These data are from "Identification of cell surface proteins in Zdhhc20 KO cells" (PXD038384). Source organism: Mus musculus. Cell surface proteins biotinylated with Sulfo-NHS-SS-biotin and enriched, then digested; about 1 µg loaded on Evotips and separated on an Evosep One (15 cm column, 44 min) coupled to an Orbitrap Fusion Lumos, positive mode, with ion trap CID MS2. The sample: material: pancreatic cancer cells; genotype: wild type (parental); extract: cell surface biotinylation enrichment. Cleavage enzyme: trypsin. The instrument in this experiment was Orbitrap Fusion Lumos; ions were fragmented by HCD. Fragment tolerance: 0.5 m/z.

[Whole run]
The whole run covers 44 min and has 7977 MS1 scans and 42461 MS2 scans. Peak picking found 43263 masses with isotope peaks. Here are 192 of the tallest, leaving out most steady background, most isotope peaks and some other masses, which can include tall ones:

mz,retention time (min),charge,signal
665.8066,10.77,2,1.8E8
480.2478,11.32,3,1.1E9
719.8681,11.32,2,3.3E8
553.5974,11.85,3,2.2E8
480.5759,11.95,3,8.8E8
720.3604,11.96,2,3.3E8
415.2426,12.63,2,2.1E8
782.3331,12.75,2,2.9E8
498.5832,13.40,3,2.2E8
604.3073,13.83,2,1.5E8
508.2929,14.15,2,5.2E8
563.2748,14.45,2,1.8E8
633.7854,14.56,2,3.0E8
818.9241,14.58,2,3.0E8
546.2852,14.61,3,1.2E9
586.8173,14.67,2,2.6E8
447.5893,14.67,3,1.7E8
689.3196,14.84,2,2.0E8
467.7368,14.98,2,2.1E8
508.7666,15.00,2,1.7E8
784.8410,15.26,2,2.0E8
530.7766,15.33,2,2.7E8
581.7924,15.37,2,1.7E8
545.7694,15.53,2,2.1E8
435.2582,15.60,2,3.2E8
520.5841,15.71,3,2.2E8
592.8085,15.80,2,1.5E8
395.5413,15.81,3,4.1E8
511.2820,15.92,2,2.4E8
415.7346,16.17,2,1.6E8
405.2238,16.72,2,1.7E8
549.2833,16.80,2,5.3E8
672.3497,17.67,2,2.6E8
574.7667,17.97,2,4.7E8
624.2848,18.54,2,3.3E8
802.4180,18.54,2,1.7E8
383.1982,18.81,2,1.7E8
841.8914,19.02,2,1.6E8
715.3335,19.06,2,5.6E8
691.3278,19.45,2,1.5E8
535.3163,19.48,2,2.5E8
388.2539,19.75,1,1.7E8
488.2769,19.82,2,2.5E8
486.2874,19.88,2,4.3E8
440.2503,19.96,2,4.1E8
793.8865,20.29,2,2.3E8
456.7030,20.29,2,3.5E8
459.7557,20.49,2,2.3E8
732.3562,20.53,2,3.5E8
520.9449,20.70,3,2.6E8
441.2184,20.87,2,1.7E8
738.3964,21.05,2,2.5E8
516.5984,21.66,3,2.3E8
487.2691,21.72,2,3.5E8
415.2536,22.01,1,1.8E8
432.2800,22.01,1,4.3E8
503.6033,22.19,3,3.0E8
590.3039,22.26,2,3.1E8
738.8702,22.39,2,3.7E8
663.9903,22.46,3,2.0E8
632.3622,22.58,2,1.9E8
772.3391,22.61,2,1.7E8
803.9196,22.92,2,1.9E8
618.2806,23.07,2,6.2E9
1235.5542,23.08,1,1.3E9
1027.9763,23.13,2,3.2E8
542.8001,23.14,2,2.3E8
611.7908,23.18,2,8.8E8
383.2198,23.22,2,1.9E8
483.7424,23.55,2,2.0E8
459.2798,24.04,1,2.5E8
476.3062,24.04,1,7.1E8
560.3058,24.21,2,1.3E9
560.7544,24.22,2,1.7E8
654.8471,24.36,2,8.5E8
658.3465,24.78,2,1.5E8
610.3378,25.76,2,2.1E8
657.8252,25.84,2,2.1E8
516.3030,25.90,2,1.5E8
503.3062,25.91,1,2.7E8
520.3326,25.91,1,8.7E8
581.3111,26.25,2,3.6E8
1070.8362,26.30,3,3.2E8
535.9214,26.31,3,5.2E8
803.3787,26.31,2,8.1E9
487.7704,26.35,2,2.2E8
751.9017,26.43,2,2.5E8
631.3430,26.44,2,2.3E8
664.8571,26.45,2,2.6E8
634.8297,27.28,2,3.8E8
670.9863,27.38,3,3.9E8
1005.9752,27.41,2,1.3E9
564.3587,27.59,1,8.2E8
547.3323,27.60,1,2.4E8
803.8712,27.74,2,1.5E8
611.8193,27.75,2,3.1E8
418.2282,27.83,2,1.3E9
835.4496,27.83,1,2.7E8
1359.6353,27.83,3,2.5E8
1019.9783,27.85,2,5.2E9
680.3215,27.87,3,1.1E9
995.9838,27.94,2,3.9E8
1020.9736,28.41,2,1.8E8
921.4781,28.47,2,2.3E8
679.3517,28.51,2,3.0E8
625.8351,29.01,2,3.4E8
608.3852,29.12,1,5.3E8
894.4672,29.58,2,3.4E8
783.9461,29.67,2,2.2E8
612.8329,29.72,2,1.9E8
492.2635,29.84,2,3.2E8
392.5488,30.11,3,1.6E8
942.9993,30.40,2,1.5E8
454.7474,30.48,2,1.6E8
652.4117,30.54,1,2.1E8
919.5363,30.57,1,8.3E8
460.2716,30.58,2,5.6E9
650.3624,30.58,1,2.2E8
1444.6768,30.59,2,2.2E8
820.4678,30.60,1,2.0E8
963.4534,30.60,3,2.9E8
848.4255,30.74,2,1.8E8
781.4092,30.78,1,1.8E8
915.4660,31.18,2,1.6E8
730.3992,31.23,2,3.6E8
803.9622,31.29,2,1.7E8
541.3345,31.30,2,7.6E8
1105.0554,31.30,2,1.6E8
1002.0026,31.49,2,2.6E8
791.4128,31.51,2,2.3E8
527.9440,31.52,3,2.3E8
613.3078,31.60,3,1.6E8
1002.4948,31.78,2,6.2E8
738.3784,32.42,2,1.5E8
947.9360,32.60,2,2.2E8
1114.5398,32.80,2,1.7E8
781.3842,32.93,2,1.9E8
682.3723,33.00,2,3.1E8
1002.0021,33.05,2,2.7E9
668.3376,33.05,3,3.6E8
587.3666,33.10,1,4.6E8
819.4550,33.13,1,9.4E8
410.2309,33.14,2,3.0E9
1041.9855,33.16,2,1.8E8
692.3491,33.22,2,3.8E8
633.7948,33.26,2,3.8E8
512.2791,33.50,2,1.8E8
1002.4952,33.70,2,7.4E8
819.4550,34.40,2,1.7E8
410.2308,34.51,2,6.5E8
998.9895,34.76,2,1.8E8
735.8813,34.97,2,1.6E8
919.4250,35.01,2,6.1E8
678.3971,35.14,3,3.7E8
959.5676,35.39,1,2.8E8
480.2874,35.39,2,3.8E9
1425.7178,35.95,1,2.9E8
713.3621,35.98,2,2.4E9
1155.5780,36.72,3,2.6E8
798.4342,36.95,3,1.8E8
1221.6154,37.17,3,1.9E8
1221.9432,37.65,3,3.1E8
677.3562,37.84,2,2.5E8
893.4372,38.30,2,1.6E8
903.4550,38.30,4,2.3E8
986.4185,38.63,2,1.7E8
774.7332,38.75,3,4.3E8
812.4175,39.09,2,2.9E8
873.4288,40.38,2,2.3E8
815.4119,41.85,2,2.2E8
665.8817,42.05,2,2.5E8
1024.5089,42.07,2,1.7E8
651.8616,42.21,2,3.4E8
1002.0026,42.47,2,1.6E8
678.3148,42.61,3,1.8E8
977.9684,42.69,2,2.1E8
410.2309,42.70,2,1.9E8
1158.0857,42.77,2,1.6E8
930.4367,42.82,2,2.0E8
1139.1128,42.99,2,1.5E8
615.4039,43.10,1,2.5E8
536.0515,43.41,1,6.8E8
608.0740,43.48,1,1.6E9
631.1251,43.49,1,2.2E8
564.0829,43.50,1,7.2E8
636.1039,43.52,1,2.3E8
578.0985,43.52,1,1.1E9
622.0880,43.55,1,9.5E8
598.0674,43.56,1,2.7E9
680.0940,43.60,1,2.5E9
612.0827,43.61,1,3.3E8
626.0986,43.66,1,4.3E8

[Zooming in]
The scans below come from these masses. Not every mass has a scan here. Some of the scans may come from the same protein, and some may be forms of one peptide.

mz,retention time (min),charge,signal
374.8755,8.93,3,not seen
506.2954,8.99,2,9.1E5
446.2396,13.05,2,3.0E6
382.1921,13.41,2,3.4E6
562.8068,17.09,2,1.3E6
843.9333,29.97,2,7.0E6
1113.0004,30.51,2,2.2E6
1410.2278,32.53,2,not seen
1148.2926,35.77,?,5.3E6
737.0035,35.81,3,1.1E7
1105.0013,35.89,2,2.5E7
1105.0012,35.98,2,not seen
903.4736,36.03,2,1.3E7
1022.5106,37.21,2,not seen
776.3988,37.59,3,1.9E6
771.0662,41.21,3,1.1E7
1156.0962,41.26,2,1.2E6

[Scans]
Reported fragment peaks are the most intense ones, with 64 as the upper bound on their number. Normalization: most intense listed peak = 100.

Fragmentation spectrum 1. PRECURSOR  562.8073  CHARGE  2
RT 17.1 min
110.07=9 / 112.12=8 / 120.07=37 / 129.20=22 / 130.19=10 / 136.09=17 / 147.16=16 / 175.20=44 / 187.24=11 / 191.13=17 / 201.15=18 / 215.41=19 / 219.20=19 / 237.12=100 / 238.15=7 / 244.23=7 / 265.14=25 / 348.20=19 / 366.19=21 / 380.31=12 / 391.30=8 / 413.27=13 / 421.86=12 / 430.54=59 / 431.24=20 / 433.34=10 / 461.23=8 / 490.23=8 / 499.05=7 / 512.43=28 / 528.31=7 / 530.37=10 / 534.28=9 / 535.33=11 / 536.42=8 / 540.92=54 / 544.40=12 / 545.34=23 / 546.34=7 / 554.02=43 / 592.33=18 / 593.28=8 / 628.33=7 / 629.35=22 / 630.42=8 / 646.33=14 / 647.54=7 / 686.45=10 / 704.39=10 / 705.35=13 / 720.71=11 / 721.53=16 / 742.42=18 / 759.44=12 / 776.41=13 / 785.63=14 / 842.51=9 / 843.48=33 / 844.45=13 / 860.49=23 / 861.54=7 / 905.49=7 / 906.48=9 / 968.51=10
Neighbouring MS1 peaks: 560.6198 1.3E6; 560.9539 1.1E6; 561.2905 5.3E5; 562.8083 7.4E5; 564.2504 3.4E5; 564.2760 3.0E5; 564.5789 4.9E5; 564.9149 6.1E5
Peptide candidates:
* TYTLTDVRR, 0.99
Source protein: CD166 antigen (Alcam, Q61490)
Peak assignments: 175.20 y1 | 545.34 y4 | 646.33 y5 | 759.44 y6 | 380.31 y6++ | 860.49 y7 | 512.43 y8++ | 265.14 b2 | 366.19 b3 | 413.27 y3-NH3 | 528.31 y4-NH3 | 628.33 y5-H2O | 629.35 y5-NH3 | 742.42 y6-NH3 | 842.51 y7-H2O | 843.48 y7-NH3 | 348.20 b3-H2O | 461.23 b4-H2O | 776.41 b7-H2O | 237.12 a2 | 430.54 y7++ or y3 | 554.02 precursor-H2O++ | 136.09 imm Y | 546.34 y4 iso1 | 630.42 y5-NH3 iso1 | 844.45 y7-NH3 iso1 | 861.54 y7 iso1

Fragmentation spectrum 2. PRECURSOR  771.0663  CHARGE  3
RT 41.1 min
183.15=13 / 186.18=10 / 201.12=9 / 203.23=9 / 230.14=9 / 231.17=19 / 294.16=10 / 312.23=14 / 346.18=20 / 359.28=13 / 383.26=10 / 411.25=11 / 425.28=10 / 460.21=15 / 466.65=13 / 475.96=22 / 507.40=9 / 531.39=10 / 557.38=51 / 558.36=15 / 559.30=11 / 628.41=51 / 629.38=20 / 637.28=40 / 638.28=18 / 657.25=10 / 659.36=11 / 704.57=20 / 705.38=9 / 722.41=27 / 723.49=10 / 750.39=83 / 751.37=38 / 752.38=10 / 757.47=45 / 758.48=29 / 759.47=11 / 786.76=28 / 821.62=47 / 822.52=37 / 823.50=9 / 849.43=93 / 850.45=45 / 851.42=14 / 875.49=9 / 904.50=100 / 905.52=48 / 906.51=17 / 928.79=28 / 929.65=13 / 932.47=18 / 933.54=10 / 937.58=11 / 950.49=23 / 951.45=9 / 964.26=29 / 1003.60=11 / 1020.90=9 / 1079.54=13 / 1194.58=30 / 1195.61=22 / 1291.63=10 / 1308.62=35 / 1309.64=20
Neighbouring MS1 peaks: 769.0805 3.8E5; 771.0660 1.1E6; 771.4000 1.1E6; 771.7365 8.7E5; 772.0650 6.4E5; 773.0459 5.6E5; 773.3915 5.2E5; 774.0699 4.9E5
Peptide candidates:
* RFVCMLVTEDNVFEAPTLVK, 0.99
Source protein: CD166 antigen (Alcam, Q61490)
Peak assignments: 359.28 y3 | 460.21 y4 | 557.38 y5 | 628.41 y6 | 757.47 y7 | 904.50 y8 | 1003.60 y9 | 637.28 b5 | 750.39 b6 | 849.43 b7 | 425.28 b7++ | 950.49 b8 | 475.96 b8++ | 1079.54 b9 | 1194.58 b10 | 1308.62 b11 | 704.57 b12++ | 932.47 b8-H2O | 1291.63 b11-NH3 | 722.41 a6 | 558.36 y5 iso1 | 629.38 y6 iso1 | 638.28 b5 iso1 | 751.37 b6 iso1 | 758.48 y7 iso1 | 850.45 b7 iso1 | 905.52 y8 iso1 | 933.54 b8-H2O iso1 | 951.45 b8 iso1 | 1195.61 b10 iso1 | 1309.64 b11 iso1

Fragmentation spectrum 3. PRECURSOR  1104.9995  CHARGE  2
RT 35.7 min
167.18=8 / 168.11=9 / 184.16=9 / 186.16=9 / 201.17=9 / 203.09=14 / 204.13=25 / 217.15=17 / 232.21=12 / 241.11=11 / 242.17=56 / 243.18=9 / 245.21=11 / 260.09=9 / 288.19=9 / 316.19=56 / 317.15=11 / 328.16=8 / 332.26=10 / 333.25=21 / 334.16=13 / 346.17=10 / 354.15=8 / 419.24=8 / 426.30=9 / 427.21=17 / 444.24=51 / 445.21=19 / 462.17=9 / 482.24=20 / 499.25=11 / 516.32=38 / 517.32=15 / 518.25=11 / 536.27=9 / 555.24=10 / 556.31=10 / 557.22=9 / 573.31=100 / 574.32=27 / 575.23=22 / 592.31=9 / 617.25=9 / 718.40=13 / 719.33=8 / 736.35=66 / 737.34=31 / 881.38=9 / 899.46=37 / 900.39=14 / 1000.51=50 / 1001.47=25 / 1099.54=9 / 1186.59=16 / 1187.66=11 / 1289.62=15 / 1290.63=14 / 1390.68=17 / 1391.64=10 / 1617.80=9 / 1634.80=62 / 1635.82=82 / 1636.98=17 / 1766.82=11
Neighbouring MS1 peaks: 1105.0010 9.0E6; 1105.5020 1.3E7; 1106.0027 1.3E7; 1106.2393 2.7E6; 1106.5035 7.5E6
Peptide candidates:
* SDIQMPFTCSVTYYGPSGQK, 0.98
Source protein: CD166 antigen (Alcam, Q61490)
Peak assignments: 332.26 y3 | 419.24 y4 | 516.32 y5 | 573.31 y6 | 736.35 y7 | 899.46 y8 | 1000.51 y9 | 1099.54 y10 | 1186.59 y11 | 1289.62 y12 | 1390.68 y13 | 1634.80 y15 | 203.09 b2 | 316.19 b3 | 444.24 b4 | 499.25 y5-NH3 | 555.24 y6-H2O | 556.31 y6-NH3 | 718.40 y7-H2O | 881.38 y8-H2O | 1617.80 y15-NH3 | 426.30 b4-H2O | 427.21 b4-NH3 | 288.19 a3 | 445.21 b4 iso1 | 517.32 y5 iso1 | 574.32 y6 iso1 | 737.34 y7 iso1 | 900.39 y8 iso1 | 1001.47 y9 iso1 | 1187.66 y11 iso1 | 1290.63 y12 iso1 | 1391.64 y13 iso1

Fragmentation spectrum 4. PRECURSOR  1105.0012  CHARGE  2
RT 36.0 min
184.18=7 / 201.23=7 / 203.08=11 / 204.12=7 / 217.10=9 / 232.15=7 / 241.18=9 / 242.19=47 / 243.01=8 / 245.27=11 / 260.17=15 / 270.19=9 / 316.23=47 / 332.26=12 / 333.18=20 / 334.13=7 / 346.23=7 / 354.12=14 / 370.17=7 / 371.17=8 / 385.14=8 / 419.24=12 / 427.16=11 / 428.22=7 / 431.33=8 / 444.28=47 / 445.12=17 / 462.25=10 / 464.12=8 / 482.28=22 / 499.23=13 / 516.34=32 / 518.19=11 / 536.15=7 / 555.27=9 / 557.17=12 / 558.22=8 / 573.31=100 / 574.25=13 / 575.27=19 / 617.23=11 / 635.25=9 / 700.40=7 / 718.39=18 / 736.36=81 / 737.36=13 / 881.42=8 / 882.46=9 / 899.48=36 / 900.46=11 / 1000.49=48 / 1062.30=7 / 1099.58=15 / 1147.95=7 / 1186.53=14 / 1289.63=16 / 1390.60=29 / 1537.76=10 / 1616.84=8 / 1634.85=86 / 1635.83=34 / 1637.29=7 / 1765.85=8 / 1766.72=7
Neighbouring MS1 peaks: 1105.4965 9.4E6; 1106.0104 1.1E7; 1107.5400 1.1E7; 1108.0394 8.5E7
The same precursor as scan 3 and at about the same time. Recurring here: scan 3's y7, y8, y9, y10, y11, y12, y13 and y15.
Peptide candidates:
* SDIQMPFTCSVTYYGPSGQK, 0.99
Source protein: CD166 antigen (Alcam, Q61490)
Peak assignments: 332.26 y3 | 419.24 y4 | 516.34 y5 | 573.31 y6 | 736.36 y7 | 899.48 y8 | 1000.49 y9 | 1099.58 y10 | 1186.53 y11 | 1289.63 y12 | 1390.60 y13 | 1537.76 y14 | 1634.85 y15 | 1765.85 y16 | 203.08 b2 | 316.23 b3 | 444.28 b4 | 575.27 b5 | 499.23 y5-NH3 | 555.27 y6-H2O | 718.39 y7-H2O | 881.42 y8-H2O | 882.46 y8-NH3 | 1616.84 y15-H2O | 427.16 b4-NH3 | 557.17 b5-H2O | 445.12 b4 iso1 | 574.25 y6 iso1 | 737.36 y7 iso1 | 900.46 y8 iso1 | 1635.83 y15 iso1 | 1766.72 y16 iso1

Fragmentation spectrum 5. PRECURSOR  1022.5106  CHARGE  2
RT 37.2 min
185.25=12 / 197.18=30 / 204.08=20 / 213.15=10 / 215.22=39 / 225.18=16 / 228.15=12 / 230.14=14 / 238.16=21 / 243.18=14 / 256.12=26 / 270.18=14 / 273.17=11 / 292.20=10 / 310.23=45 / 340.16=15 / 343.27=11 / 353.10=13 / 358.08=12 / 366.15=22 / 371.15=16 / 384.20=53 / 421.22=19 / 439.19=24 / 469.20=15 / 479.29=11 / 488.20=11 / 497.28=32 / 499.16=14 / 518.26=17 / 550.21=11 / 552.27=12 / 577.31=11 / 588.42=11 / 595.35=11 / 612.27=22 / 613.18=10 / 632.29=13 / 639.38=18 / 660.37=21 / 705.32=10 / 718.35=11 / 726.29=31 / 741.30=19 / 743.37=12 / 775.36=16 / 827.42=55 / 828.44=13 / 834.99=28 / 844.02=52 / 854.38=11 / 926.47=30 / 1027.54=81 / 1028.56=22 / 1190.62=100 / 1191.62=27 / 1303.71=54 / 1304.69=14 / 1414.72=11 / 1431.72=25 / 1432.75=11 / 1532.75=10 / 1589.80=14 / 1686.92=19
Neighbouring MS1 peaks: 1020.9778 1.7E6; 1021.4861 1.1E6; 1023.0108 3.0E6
Peptide candidates:
* EIDPGTQLYTVTSSLEYK, 0.99
Source protein: CD166 antigen (Alcam, Q61490)
Peak assignments: 310.23 y2 | 439.19 y3 | 552.27 y4 | 639.38 y5 | 726.29 y6 | 827.42 y7 | 926.47 y8 | 1027.54 y9 | 1190.62 y10 | 1303.71 y11 | 1431.72 y12 | 1532.75 y13 | 1589.80 y14 | 1686.92 y15 | 844.02 y15++ | 243.18 b2 | 358.08 b3 | 741.30 b7 | 854.38 b8 | 292.20 y2-H2O | 421.22 y3-H2O | 1414.72 y12-NH3 | 225.18 b2-H2O | 340.16 b3-H2O | 595.35 b6-H2O | 215.22 a2 | 828.44 y7 iso1 | 1028.56 y9 iso1 | 1191.62 y10 iso1 | 1304.69 y11 iso1 | 1432.75 y12 iso1

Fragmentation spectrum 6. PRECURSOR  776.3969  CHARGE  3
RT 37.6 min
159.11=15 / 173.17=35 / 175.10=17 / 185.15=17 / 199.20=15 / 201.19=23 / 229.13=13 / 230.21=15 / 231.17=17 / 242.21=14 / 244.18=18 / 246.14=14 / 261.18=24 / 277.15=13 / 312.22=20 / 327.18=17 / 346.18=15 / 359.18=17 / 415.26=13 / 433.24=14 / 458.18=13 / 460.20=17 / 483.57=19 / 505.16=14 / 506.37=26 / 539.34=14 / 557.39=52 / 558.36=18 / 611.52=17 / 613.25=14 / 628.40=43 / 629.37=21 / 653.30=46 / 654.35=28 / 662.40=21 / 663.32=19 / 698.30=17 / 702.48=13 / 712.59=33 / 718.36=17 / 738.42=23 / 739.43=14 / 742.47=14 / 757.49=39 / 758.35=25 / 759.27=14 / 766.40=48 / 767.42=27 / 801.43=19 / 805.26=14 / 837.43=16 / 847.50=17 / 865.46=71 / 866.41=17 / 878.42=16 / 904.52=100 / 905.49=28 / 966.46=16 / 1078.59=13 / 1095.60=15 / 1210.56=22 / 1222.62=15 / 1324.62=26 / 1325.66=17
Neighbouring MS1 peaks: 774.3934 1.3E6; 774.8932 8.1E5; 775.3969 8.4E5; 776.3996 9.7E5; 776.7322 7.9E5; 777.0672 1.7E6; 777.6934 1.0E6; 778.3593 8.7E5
Compared with scan 2, this peptide measures about 15.99 Da heavier. Shared peaks include scan 2's y3, y4, y5, y6, y7 and y8. Shifted by that mass, divided by the ion's charge: that scan's b5 to 653.30, b6 to 766.40, b7 to 865.46, b7++ to 433.24, b8 to 966.46.
Peptide candidates:
* RFVCM[+15.9949]LVTEDNVFEAPTLVK, 0.99
Source protein: CD166 antigen (Alcam, Q61490)
Peak assignments: 246.14 y2 | 359.18 y3 | 460.20 y4 | 557.39 y5 | 628.40 y6 | 757.49 y7 | 904.52 y8 | 506.37 b4 | 653.30 b5 | 327.18 b5++ | 766.40 b6 | 865.46 b7 | 433.24 b7++ | 966.46 b8 | 1095.60 b9 | 1210.56 b10 | 1324.62 b11 | 712.59 b12++ | 229.13 y2-NH3 | 539.34 y5-H2O | 847.50 b7-H2O | 738.42 a6 | 837.43 a7 | 558.36 y5 iso1 | 629.37 y6 iso1 | 767.42 b6 iso1 | 866.41 b7 iso1 | 905.49 y8 iso1 | 1325.66 b11 iso1

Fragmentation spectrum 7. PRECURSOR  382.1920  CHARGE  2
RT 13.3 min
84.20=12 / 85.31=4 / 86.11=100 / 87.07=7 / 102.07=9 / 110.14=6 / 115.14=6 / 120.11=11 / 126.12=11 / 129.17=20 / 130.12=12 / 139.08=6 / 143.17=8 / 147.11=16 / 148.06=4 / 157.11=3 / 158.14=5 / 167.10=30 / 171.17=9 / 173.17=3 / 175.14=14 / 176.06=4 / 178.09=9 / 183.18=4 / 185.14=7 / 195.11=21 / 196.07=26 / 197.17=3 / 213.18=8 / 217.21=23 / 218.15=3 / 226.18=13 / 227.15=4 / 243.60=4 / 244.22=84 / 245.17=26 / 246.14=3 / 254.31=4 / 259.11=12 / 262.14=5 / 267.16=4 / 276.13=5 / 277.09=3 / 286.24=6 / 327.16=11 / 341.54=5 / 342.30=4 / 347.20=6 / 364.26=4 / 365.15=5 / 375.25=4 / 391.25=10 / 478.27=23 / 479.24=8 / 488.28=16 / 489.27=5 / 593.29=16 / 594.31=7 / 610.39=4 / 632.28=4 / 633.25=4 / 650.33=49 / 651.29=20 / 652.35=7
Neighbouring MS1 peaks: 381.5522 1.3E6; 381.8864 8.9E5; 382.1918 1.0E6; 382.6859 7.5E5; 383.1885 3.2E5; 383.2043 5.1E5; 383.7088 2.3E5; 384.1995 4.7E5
Peptide candidates:
* LGDCISR, 0.99
Source protein: CD166 antigen (Alcam, Q61490)
Peak assignments: 175.14 y1 | 262.14 y2 | 375.25 y3 | 478.27 y4 | 593.29 y5 | 650.33 y6 | 171.17 b2 | 286.24 b3 | 157.11 y1-H2O | 158.14 y1-NH3 | 632.28 y6-H2O | 143.17 a2 | 479.24 y4 iso1 | 594.31 y5 iso1 | 651.29 y6 iso1

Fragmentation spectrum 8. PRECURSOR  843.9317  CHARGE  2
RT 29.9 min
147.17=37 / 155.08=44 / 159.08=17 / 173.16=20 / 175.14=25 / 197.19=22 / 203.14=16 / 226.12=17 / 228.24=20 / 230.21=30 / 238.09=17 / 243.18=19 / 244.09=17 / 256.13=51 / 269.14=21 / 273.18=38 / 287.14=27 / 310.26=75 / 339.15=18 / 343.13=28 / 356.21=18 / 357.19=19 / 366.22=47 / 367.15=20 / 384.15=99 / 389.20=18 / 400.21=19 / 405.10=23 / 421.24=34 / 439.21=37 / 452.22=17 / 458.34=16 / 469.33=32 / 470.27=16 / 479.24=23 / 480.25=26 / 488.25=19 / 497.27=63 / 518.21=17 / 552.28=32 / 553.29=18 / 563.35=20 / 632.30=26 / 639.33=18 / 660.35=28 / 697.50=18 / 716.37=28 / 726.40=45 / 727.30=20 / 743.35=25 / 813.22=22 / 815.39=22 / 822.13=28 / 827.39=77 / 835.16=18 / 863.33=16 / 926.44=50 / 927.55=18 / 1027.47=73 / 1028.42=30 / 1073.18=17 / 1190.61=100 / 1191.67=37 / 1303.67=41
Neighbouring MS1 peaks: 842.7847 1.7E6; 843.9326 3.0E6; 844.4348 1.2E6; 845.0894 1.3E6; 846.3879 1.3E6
Relative to scan 5, this peptide measures about 357.16 Da lighter. The peaks in common include scan 5's y4, y5, y6, y7, y8, y9, y10 and y11. Moved by the same mass: that scan's b7 to 384.15 (b4 here), b8 to 497.27 (b5 here).
Peptide candidates:
* PGTQLYTVTSSLEYK, 0.99
Source protein: CD166 antigen (Alcam, Q61490)
Peak assignments: 147.17 y1 | 310.26 y2 | 439.21 y3 | 552.28 y4 | 639.33 y5 | 726.40 y6 | 827.39 y7 | 926.44 y8 | 1027.47 y9 | 1190.61 y10 | 1303.67 y11 | 716.37 y12++ | 155.08 b2 | 256.13 b3 | 384.15 b4 | 497.27 b5 | 660.35 b6 | 421.24 y3-H2O | 238.09 b3-H2O | 366.22 b4-H2O | 479.24 b5-H2O | 480.25 b5-NH3 | 743.35 b7-H2O | 228.24 a3 | 356.21 a4 | 632.30 a6 | 835.16 precursor-H2O++ | 727.30 y6 iso1 | 927.55 y8 iso1 | 1028.42 y9 iso1 | 1191.67 y10 iso1

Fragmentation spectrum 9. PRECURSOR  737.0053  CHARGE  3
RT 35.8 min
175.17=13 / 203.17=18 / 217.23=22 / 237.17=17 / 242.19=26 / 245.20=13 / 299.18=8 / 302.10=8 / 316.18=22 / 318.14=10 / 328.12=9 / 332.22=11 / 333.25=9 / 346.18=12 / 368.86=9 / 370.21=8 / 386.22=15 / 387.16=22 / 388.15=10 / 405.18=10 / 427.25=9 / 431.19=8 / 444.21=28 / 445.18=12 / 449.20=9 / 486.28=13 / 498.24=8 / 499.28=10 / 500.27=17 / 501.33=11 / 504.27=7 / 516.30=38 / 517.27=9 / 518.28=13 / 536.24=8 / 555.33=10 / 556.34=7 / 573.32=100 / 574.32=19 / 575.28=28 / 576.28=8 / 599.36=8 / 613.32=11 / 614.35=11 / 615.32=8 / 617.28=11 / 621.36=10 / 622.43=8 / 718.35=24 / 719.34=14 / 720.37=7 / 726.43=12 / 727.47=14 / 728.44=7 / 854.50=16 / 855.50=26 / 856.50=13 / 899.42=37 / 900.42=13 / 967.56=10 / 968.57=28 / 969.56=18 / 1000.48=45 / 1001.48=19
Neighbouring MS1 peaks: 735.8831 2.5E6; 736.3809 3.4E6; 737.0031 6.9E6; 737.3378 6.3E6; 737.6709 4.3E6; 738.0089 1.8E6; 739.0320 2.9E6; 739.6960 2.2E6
Same neutral mass as scan 4, in a different charge state and at about the same time. The peaks in common include that scan's b3, b4, b5, y3, y5, y6, y8 and y9.
Peptide candidates:
* SDIQMPFTCSVTYYGPSGQK, 0.99
Source protein: CD166 antigen (Alcam, Q61490)
Peak assignments: 332.22 y3 | 516.30 y5 | 573.32 y6 | 368.86 y7++ | 899.42 y8 | 1000.48 y9 | 203.17 b2 | 316.18 b3 | 444.21 b4 | 575.28 b5 | 498.24 y5-H2O | 499.28 y5-NH3 | 555.33 y6-H2O | 718.35 y7-H2O | 299.18 b3-NH3 | 175.17 a2 | 445.18 b4 iso1 | 517.27 y5 iso1 | 574.32 y6 iso1 | 576.28 b5 iso1 | 900.42 y8 iso1 | 1001.48 y9 iso1

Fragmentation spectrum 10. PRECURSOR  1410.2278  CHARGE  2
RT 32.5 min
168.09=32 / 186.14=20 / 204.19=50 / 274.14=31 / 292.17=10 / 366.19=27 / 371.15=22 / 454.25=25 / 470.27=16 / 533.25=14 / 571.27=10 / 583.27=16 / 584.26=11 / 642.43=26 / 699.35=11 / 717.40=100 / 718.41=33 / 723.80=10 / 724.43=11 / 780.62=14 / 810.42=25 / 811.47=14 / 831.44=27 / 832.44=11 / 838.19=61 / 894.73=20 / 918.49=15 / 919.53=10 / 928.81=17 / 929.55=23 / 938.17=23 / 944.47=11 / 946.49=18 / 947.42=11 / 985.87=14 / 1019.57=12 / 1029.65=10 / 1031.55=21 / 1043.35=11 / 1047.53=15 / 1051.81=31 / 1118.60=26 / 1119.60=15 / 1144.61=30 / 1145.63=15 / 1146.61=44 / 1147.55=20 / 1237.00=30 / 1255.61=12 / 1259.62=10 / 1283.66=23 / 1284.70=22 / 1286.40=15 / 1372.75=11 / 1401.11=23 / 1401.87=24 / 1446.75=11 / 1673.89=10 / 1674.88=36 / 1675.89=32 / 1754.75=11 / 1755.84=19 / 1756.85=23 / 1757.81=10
Peptide candidates:
* RNMAASTTITVHYLDLSLNPSGEVTK at M+1, 0.99
Source protein: CD166 antigen (Alcam, Q61490)
Peak assignments: 533.25 y5 | 717.40 y7 | 831.44 y8 | 944.47 y9 | 1031.55 y10 | 1144.61 y11 | 1259.62 y12 | 1372.75 y13 | 946.49 b9 | 1047.53 b10 | 1146.61 b11 | 1283.66 b12 | 1446.75 b13 | 780.62 b14++ | 1674.88 b15 | 838.19 b15++ | 938.17 b17++ | 1051.81 b19++ | 1237.00 b23++ | 1286.40 b24++ | 699.35 y7-H2O | 929.55 b9-NH3 | 1029.65 b10-H2O | 918.49 a9 | 1019.57 a10 | 1118.60 a11 | 1255.61 a12 | 718.41 y7 iso1 | 832.44 y8 iso1 | 947.42 b9 iso1 | 1145.63 y11 iso1 | 1147.55 b11 iso1 | 1284.70 b12 iso1 | 1675.89 b15 iso1

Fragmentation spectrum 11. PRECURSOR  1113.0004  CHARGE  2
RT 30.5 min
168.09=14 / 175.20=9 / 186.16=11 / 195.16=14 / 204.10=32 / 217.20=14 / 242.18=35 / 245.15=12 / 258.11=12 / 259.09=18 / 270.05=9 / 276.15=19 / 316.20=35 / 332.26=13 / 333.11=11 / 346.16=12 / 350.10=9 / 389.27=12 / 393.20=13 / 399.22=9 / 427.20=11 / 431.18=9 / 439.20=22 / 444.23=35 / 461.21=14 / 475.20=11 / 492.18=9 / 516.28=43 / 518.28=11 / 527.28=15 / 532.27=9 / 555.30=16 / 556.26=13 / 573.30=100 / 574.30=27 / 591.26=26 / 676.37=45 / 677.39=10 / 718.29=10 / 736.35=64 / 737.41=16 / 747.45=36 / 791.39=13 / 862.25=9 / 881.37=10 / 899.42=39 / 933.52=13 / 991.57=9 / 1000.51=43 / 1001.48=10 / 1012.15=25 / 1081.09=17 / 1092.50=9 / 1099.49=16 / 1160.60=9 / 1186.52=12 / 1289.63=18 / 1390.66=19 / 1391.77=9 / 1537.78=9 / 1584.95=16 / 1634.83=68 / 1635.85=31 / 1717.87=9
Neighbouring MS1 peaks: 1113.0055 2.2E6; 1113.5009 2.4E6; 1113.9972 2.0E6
Relative to scan 9, this peptide measures about 15.99 Da heavier. The peaks in common include that scan's b3, b4, y3, y5, y6, y8 and y9. Moved by the same mass: that scan's b5 to 591.26.
Peptide candidates:
* SDIQM[+15.9949]PFTCSVTYYGPSGQK, 0.99
Source protein: CD166 antigen (Alcam, Q61490)
Peak assignments: 332.26 y3 | 516.28 y5 | 573.30 y6 | 736.35 y7 | 899.42 y8 | 1000.51 y9 | 1099.49 y10 | 1186.52 y11 | 1289.63 y12 | 1390.66 y13 | 1537.78 y14 | 1634.83 y15 | 1012.15 y18++ | 316.20 b3 | 444.23 b4 | 591.26 b5 | 258.11 y2-NH3 | 555.30 y6-H2O | 718.29 y7-H2O | 881.37 y8-H2O | 427.20 b4-NH3 | 175.20 a2 | 737.41 y7 iso1 | 1001.48 y9 iso1 | 1391.77 y13 iso1 | 1635.85 y15 iso1

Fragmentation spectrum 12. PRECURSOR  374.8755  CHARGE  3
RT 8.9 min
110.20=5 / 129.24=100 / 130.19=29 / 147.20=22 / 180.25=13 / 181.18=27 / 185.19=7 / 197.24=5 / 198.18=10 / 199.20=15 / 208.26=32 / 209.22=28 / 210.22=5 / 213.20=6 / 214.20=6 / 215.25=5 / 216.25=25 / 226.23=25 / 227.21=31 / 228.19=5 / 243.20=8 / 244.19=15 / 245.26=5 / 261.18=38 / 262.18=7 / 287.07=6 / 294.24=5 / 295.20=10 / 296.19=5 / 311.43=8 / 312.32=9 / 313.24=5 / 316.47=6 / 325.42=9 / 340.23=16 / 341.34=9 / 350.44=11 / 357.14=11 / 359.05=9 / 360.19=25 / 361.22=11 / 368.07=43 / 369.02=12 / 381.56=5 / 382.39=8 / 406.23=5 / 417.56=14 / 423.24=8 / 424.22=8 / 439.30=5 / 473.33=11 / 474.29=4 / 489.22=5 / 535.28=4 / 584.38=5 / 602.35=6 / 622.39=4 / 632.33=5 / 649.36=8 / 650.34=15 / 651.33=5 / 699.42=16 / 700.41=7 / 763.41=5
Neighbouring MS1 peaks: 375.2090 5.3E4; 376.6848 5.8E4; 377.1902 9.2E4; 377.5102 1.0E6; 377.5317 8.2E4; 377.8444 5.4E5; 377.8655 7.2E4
Peptide candidates:
* [-17.0265]-QPSKPEIVNK, 0.99
Source protein: CD166 antigen (Alcam, Q61490)
Peak assignments: 147.20 y1 | 261.18 y2 | 360.19 y3 | 473.33 y4 | 602.35 y5 | 699.42 y6 | 350.44 y6++ | 424.22 b4 | 650.34 b6 | 763.41 b7 | 382.39 b7++ | 129.24 y1-H2O | 243.20 y2-H2O | 244.19 y2-NH3 | 584.38 y5-H2O | 406.23 b4-H2O | 632.33 b6-H2O | 474.29 y4 iso1 | 651.33 b6 iso1 | 700.41 y6 iso1

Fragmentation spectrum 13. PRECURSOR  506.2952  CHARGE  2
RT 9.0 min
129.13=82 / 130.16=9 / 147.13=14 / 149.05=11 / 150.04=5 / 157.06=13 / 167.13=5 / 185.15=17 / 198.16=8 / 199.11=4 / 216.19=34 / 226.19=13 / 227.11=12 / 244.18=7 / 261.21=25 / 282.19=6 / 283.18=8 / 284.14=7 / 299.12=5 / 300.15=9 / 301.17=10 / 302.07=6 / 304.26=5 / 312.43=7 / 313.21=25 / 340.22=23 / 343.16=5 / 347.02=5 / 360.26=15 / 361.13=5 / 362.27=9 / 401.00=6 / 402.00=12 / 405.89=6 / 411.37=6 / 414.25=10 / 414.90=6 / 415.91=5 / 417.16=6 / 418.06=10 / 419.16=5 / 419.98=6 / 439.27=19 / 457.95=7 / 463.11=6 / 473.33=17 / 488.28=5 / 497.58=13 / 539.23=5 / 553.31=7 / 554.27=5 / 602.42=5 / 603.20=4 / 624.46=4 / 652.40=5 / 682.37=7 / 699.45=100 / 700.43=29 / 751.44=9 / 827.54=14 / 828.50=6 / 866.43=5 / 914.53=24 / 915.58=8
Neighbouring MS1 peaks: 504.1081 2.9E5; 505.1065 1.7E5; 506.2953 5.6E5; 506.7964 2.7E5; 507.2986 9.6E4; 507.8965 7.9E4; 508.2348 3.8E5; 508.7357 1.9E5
Compared with scan 12, the neutral mass is about 111.03 Da lighter. Recurring here: scan 12's y1, y2, y3, y4, y5 and y6. Moved by the same mass: scan 12's b4 to 313.21 (b3 here), b6 to 539.23 (b5 here), b7 to 652.40 (b6 here).
Peptide candidates:
* PSKPEIVNK, 0.99
Source protein: CD166 antigen (Alcam, Q61490)
Peak assignments: 147.13 y1 | 261.21 y2 | 360.26 y3 | 473.33 y4 | 602.42 y5 | 699.45 y6 | 827.54 y7 | 414.25 y7++ | 914.53 y8 | 457.95 y8++ | 185.15 b2 | 313.21 b3 | 539.23 b5 | 652.40 b6 | 751.44 b7 | 129.13 y1-H2O | 244.18 y2-NH3 | 343.16 y3-NH3 | 682.37 y6-NH3 | 167.13 b2-H2O | 157.06 a2 | 497.58 precursor-H2O++ | 361.13 y3 iso1 | 700.43 y6 iso1 | 828.50 y7 iso1 | 915.58 y8 iso1

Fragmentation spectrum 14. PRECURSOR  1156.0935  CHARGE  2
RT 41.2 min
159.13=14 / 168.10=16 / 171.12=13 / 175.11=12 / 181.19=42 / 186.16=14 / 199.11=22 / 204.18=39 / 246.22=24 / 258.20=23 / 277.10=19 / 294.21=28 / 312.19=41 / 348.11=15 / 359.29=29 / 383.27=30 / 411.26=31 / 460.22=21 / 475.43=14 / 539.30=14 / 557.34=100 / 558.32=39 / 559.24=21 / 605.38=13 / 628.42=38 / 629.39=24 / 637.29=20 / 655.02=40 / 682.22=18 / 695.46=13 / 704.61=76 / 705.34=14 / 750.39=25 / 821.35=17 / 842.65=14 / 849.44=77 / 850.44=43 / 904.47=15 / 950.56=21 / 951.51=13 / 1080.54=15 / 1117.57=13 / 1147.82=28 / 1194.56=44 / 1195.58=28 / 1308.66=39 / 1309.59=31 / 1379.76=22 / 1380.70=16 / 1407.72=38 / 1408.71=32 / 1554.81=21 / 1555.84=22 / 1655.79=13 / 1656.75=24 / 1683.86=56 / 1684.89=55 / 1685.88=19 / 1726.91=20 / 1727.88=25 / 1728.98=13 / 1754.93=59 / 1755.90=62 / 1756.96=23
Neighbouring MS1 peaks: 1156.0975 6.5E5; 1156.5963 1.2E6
The same neutral mass as scan 2, in a different charge state and at about the same time. Recurring here: that scan's b10, b11, b12++, y3, y4, y5, y6 and y8.
Peptide candidates:
* RFVCMLVTEDNVFEAPTLVK, 0.99
Source protein: CD166 antigen (Alcam, Q61490)
Peak assignments: 246.22 y2 | 359.29 y3 | 460.22 y4 | 557.34 y5 | 628.42 y6 | 904.47 y8 | 1117.57 y10 | 637.29 b5 | 750.39 b6 | 849.44 b7 | 950.56 b8 | 1194.56 b10 | 1308.66 b11 | 655.02 b11++ | 1407.72 b12 | 704.61 b12++ | 1554.81 b13 | 1683.86 b14 | 842.65 b14++ | 1754.93 b15 | 539.30 y5-H2O | 1655.79 a14 | 558.32 y5 iso1 | 850.44 b7 iso1 | 951.51 b8 iso1 | 1195.58 b10 iso1 | 1309.59 b11 iso1 | 1408.71 b12 iso1 | 1555.84 b13 iso1 | 1684.89 b14 iso1 | 1755.90 b15 iso1

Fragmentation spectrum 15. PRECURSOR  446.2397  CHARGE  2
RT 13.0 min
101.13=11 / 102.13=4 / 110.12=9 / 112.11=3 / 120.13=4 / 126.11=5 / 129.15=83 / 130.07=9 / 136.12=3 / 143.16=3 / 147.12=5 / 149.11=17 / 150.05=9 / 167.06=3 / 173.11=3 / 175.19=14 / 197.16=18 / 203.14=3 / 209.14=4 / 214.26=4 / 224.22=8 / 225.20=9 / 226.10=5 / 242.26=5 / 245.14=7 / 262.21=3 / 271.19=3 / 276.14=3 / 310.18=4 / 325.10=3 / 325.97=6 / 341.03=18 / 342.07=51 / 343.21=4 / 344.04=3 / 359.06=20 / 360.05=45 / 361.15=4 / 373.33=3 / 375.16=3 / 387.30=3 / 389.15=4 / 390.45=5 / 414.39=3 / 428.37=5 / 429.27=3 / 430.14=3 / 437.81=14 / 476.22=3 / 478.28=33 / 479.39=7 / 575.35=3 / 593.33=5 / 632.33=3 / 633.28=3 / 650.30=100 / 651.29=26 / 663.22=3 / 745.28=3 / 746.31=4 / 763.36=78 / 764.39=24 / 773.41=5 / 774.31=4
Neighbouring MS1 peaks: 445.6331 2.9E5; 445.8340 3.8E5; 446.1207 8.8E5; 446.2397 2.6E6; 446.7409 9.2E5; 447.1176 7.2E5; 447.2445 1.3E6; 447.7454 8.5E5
Relative to scan 7, this peptide measures about 128.10 Da heavier. Shared peaks include scan 7's y1, y2, y3, y4, y5 and y6. Shifted by that mass: scan 7's b3 to 414.39 (b4 here).
Peptide candidates:
* KLGDCISR, 0.99
Source protein: CD166 antigen (Alcam, Q61490)
Peak assignments: 175.19 y1 | 262.21 y2 | 375.16 y3 | 478.28 y4 | 593.33 y5 | 650.30 y6 | 763.36 y7 | 242.26 b2 | 414.39 b4 | 245.14 y2-NH3 | 575.35 y5-H2O | 632.33 y6-H2O | 633.28 y6-NH3 | 224.22 b2-H2O | 225.20 b2-NH3 | 101.13 a1 | 214.26 a2 | 271.19 a3 | 479.39 y4 iso1 | 651.29 y6 iso1 | 764.39 y7 iso1

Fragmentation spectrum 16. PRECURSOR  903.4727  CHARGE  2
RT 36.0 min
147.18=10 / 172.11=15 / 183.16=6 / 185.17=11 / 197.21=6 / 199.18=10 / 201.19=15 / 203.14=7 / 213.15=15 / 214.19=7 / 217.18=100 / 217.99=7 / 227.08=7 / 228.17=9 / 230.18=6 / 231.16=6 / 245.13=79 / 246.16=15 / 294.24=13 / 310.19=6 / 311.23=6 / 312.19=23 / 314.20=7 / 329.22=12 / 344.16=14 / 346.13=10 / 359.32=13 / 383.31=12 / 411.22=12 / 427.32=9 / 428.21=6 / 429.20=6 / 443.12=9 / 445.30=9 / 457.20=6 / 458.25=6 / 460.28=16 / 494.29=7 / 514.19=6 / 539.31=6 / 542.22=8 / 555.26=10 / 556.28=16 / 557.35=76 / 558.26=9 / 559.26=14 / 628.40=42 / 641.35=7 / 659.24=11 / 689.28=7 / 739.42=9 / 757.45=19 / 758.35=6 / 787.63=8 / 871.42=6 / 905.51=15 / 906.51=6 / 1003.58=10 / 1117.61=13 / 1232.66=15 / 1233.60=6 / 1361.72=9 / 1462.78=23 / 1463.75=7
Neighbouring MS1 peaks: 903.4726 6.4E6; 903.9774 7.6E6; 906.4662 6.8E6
Against scan 14, the neutral mass is about 505.24 Da lighter. The peaks in common include that scan's y2, y3, y4, y5, y6 and y10. Shifted by that mass: that scan's b6 to 245.13 (b2 here), b7 to 344.16 (b3 here), b8 to 445.30 (b4 here), b10 to 689.28 (b6 here).
Peptide candidates:
* MLVTEDNVFEAPTLVK, 0.99
Source protein: CD166 antigen (Alcam, Q61490)
Peak assignments: 147.18 y1 | 246.16 y2 | 359.32 y3 | 460.28 y4 | 557.35 y5 | 628.40 y6 | 757.45 y7 | 1003.58 y9 | 1117.61 y10 | 559.26 y10++ | 1232.66 y11 | 1361.72 y12 | 1462.78 y13 | 245.13 b2 | 344.16 b3 | 445.30 b4 | 689.28 b6 | 228.17 y2-H2O | 539.31 y5-H2O | 739.42 y7-H2O | 227.08 b2-H2O | 427.32 b4-H2O | 556.28 b5-H2O | 217.18 a2 | 558.26 y5 iso1 | 758.35 y7 iso1 | 1233.60 y11 iso1 | 1463.75 y13 iso1

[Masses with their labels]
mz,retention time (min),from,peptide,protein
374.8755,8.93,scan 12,[-17.0265]-QPSKPEIVNK,Alcam
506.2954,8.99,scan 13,PSKPEIVNK,Alcam
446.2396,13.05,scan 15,KLGDCISR,Alcam
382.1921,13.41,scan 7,LGDCISR,Alcam
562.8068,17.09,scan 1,TYTLTDVRR,Alcam
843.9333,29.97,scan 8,PGTQLYTVTSSLEYK,Alcam
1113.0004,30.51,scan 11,SDIQM[+15.9949]PFTCSVTYYGPSGQK,Alcam
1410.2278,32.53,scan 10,RNMAASTTITVHYLDLSLNPSGEVTK at M+1,Alcam
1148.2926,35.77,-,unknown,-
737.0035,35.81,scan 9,SDIQMPFTCSVTYYGPSGQK,Alcam
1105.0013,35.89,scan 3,SDIQMPFTCSVTYYGPSGQK,Alcam
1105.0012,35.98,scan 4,SDIQMPFTCSVTYYGPSGQK,Alcam
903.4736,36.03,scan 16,MLVTEDNVFEAPTLVK,Alcam
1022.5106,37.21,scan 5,EIDPGTQLYTVTSSLEYK,Alcam
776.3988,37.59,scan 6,RFVCM[+15.9949]LVTEDNVFEAPTLVK,Alcam
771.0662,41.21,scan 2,RFVCMLVTEDNVFEAPTLVK,Alcam
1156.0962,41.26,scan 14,RFVCMLVTEDNVFEAPTLVK,Alcam

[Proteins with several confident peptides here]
- Scans 1, 2, 3, 4, 5, 6, 7, 8, 9, 10, 11, 12, 13, 14, 15 and 16: 11 peptides of CD166 antigen (Alcam, Q61490). These scans cover residues 110-129, 133-142, 153-160, 191-208, 212-231, 297-305 and 319-344 of its 583 residues.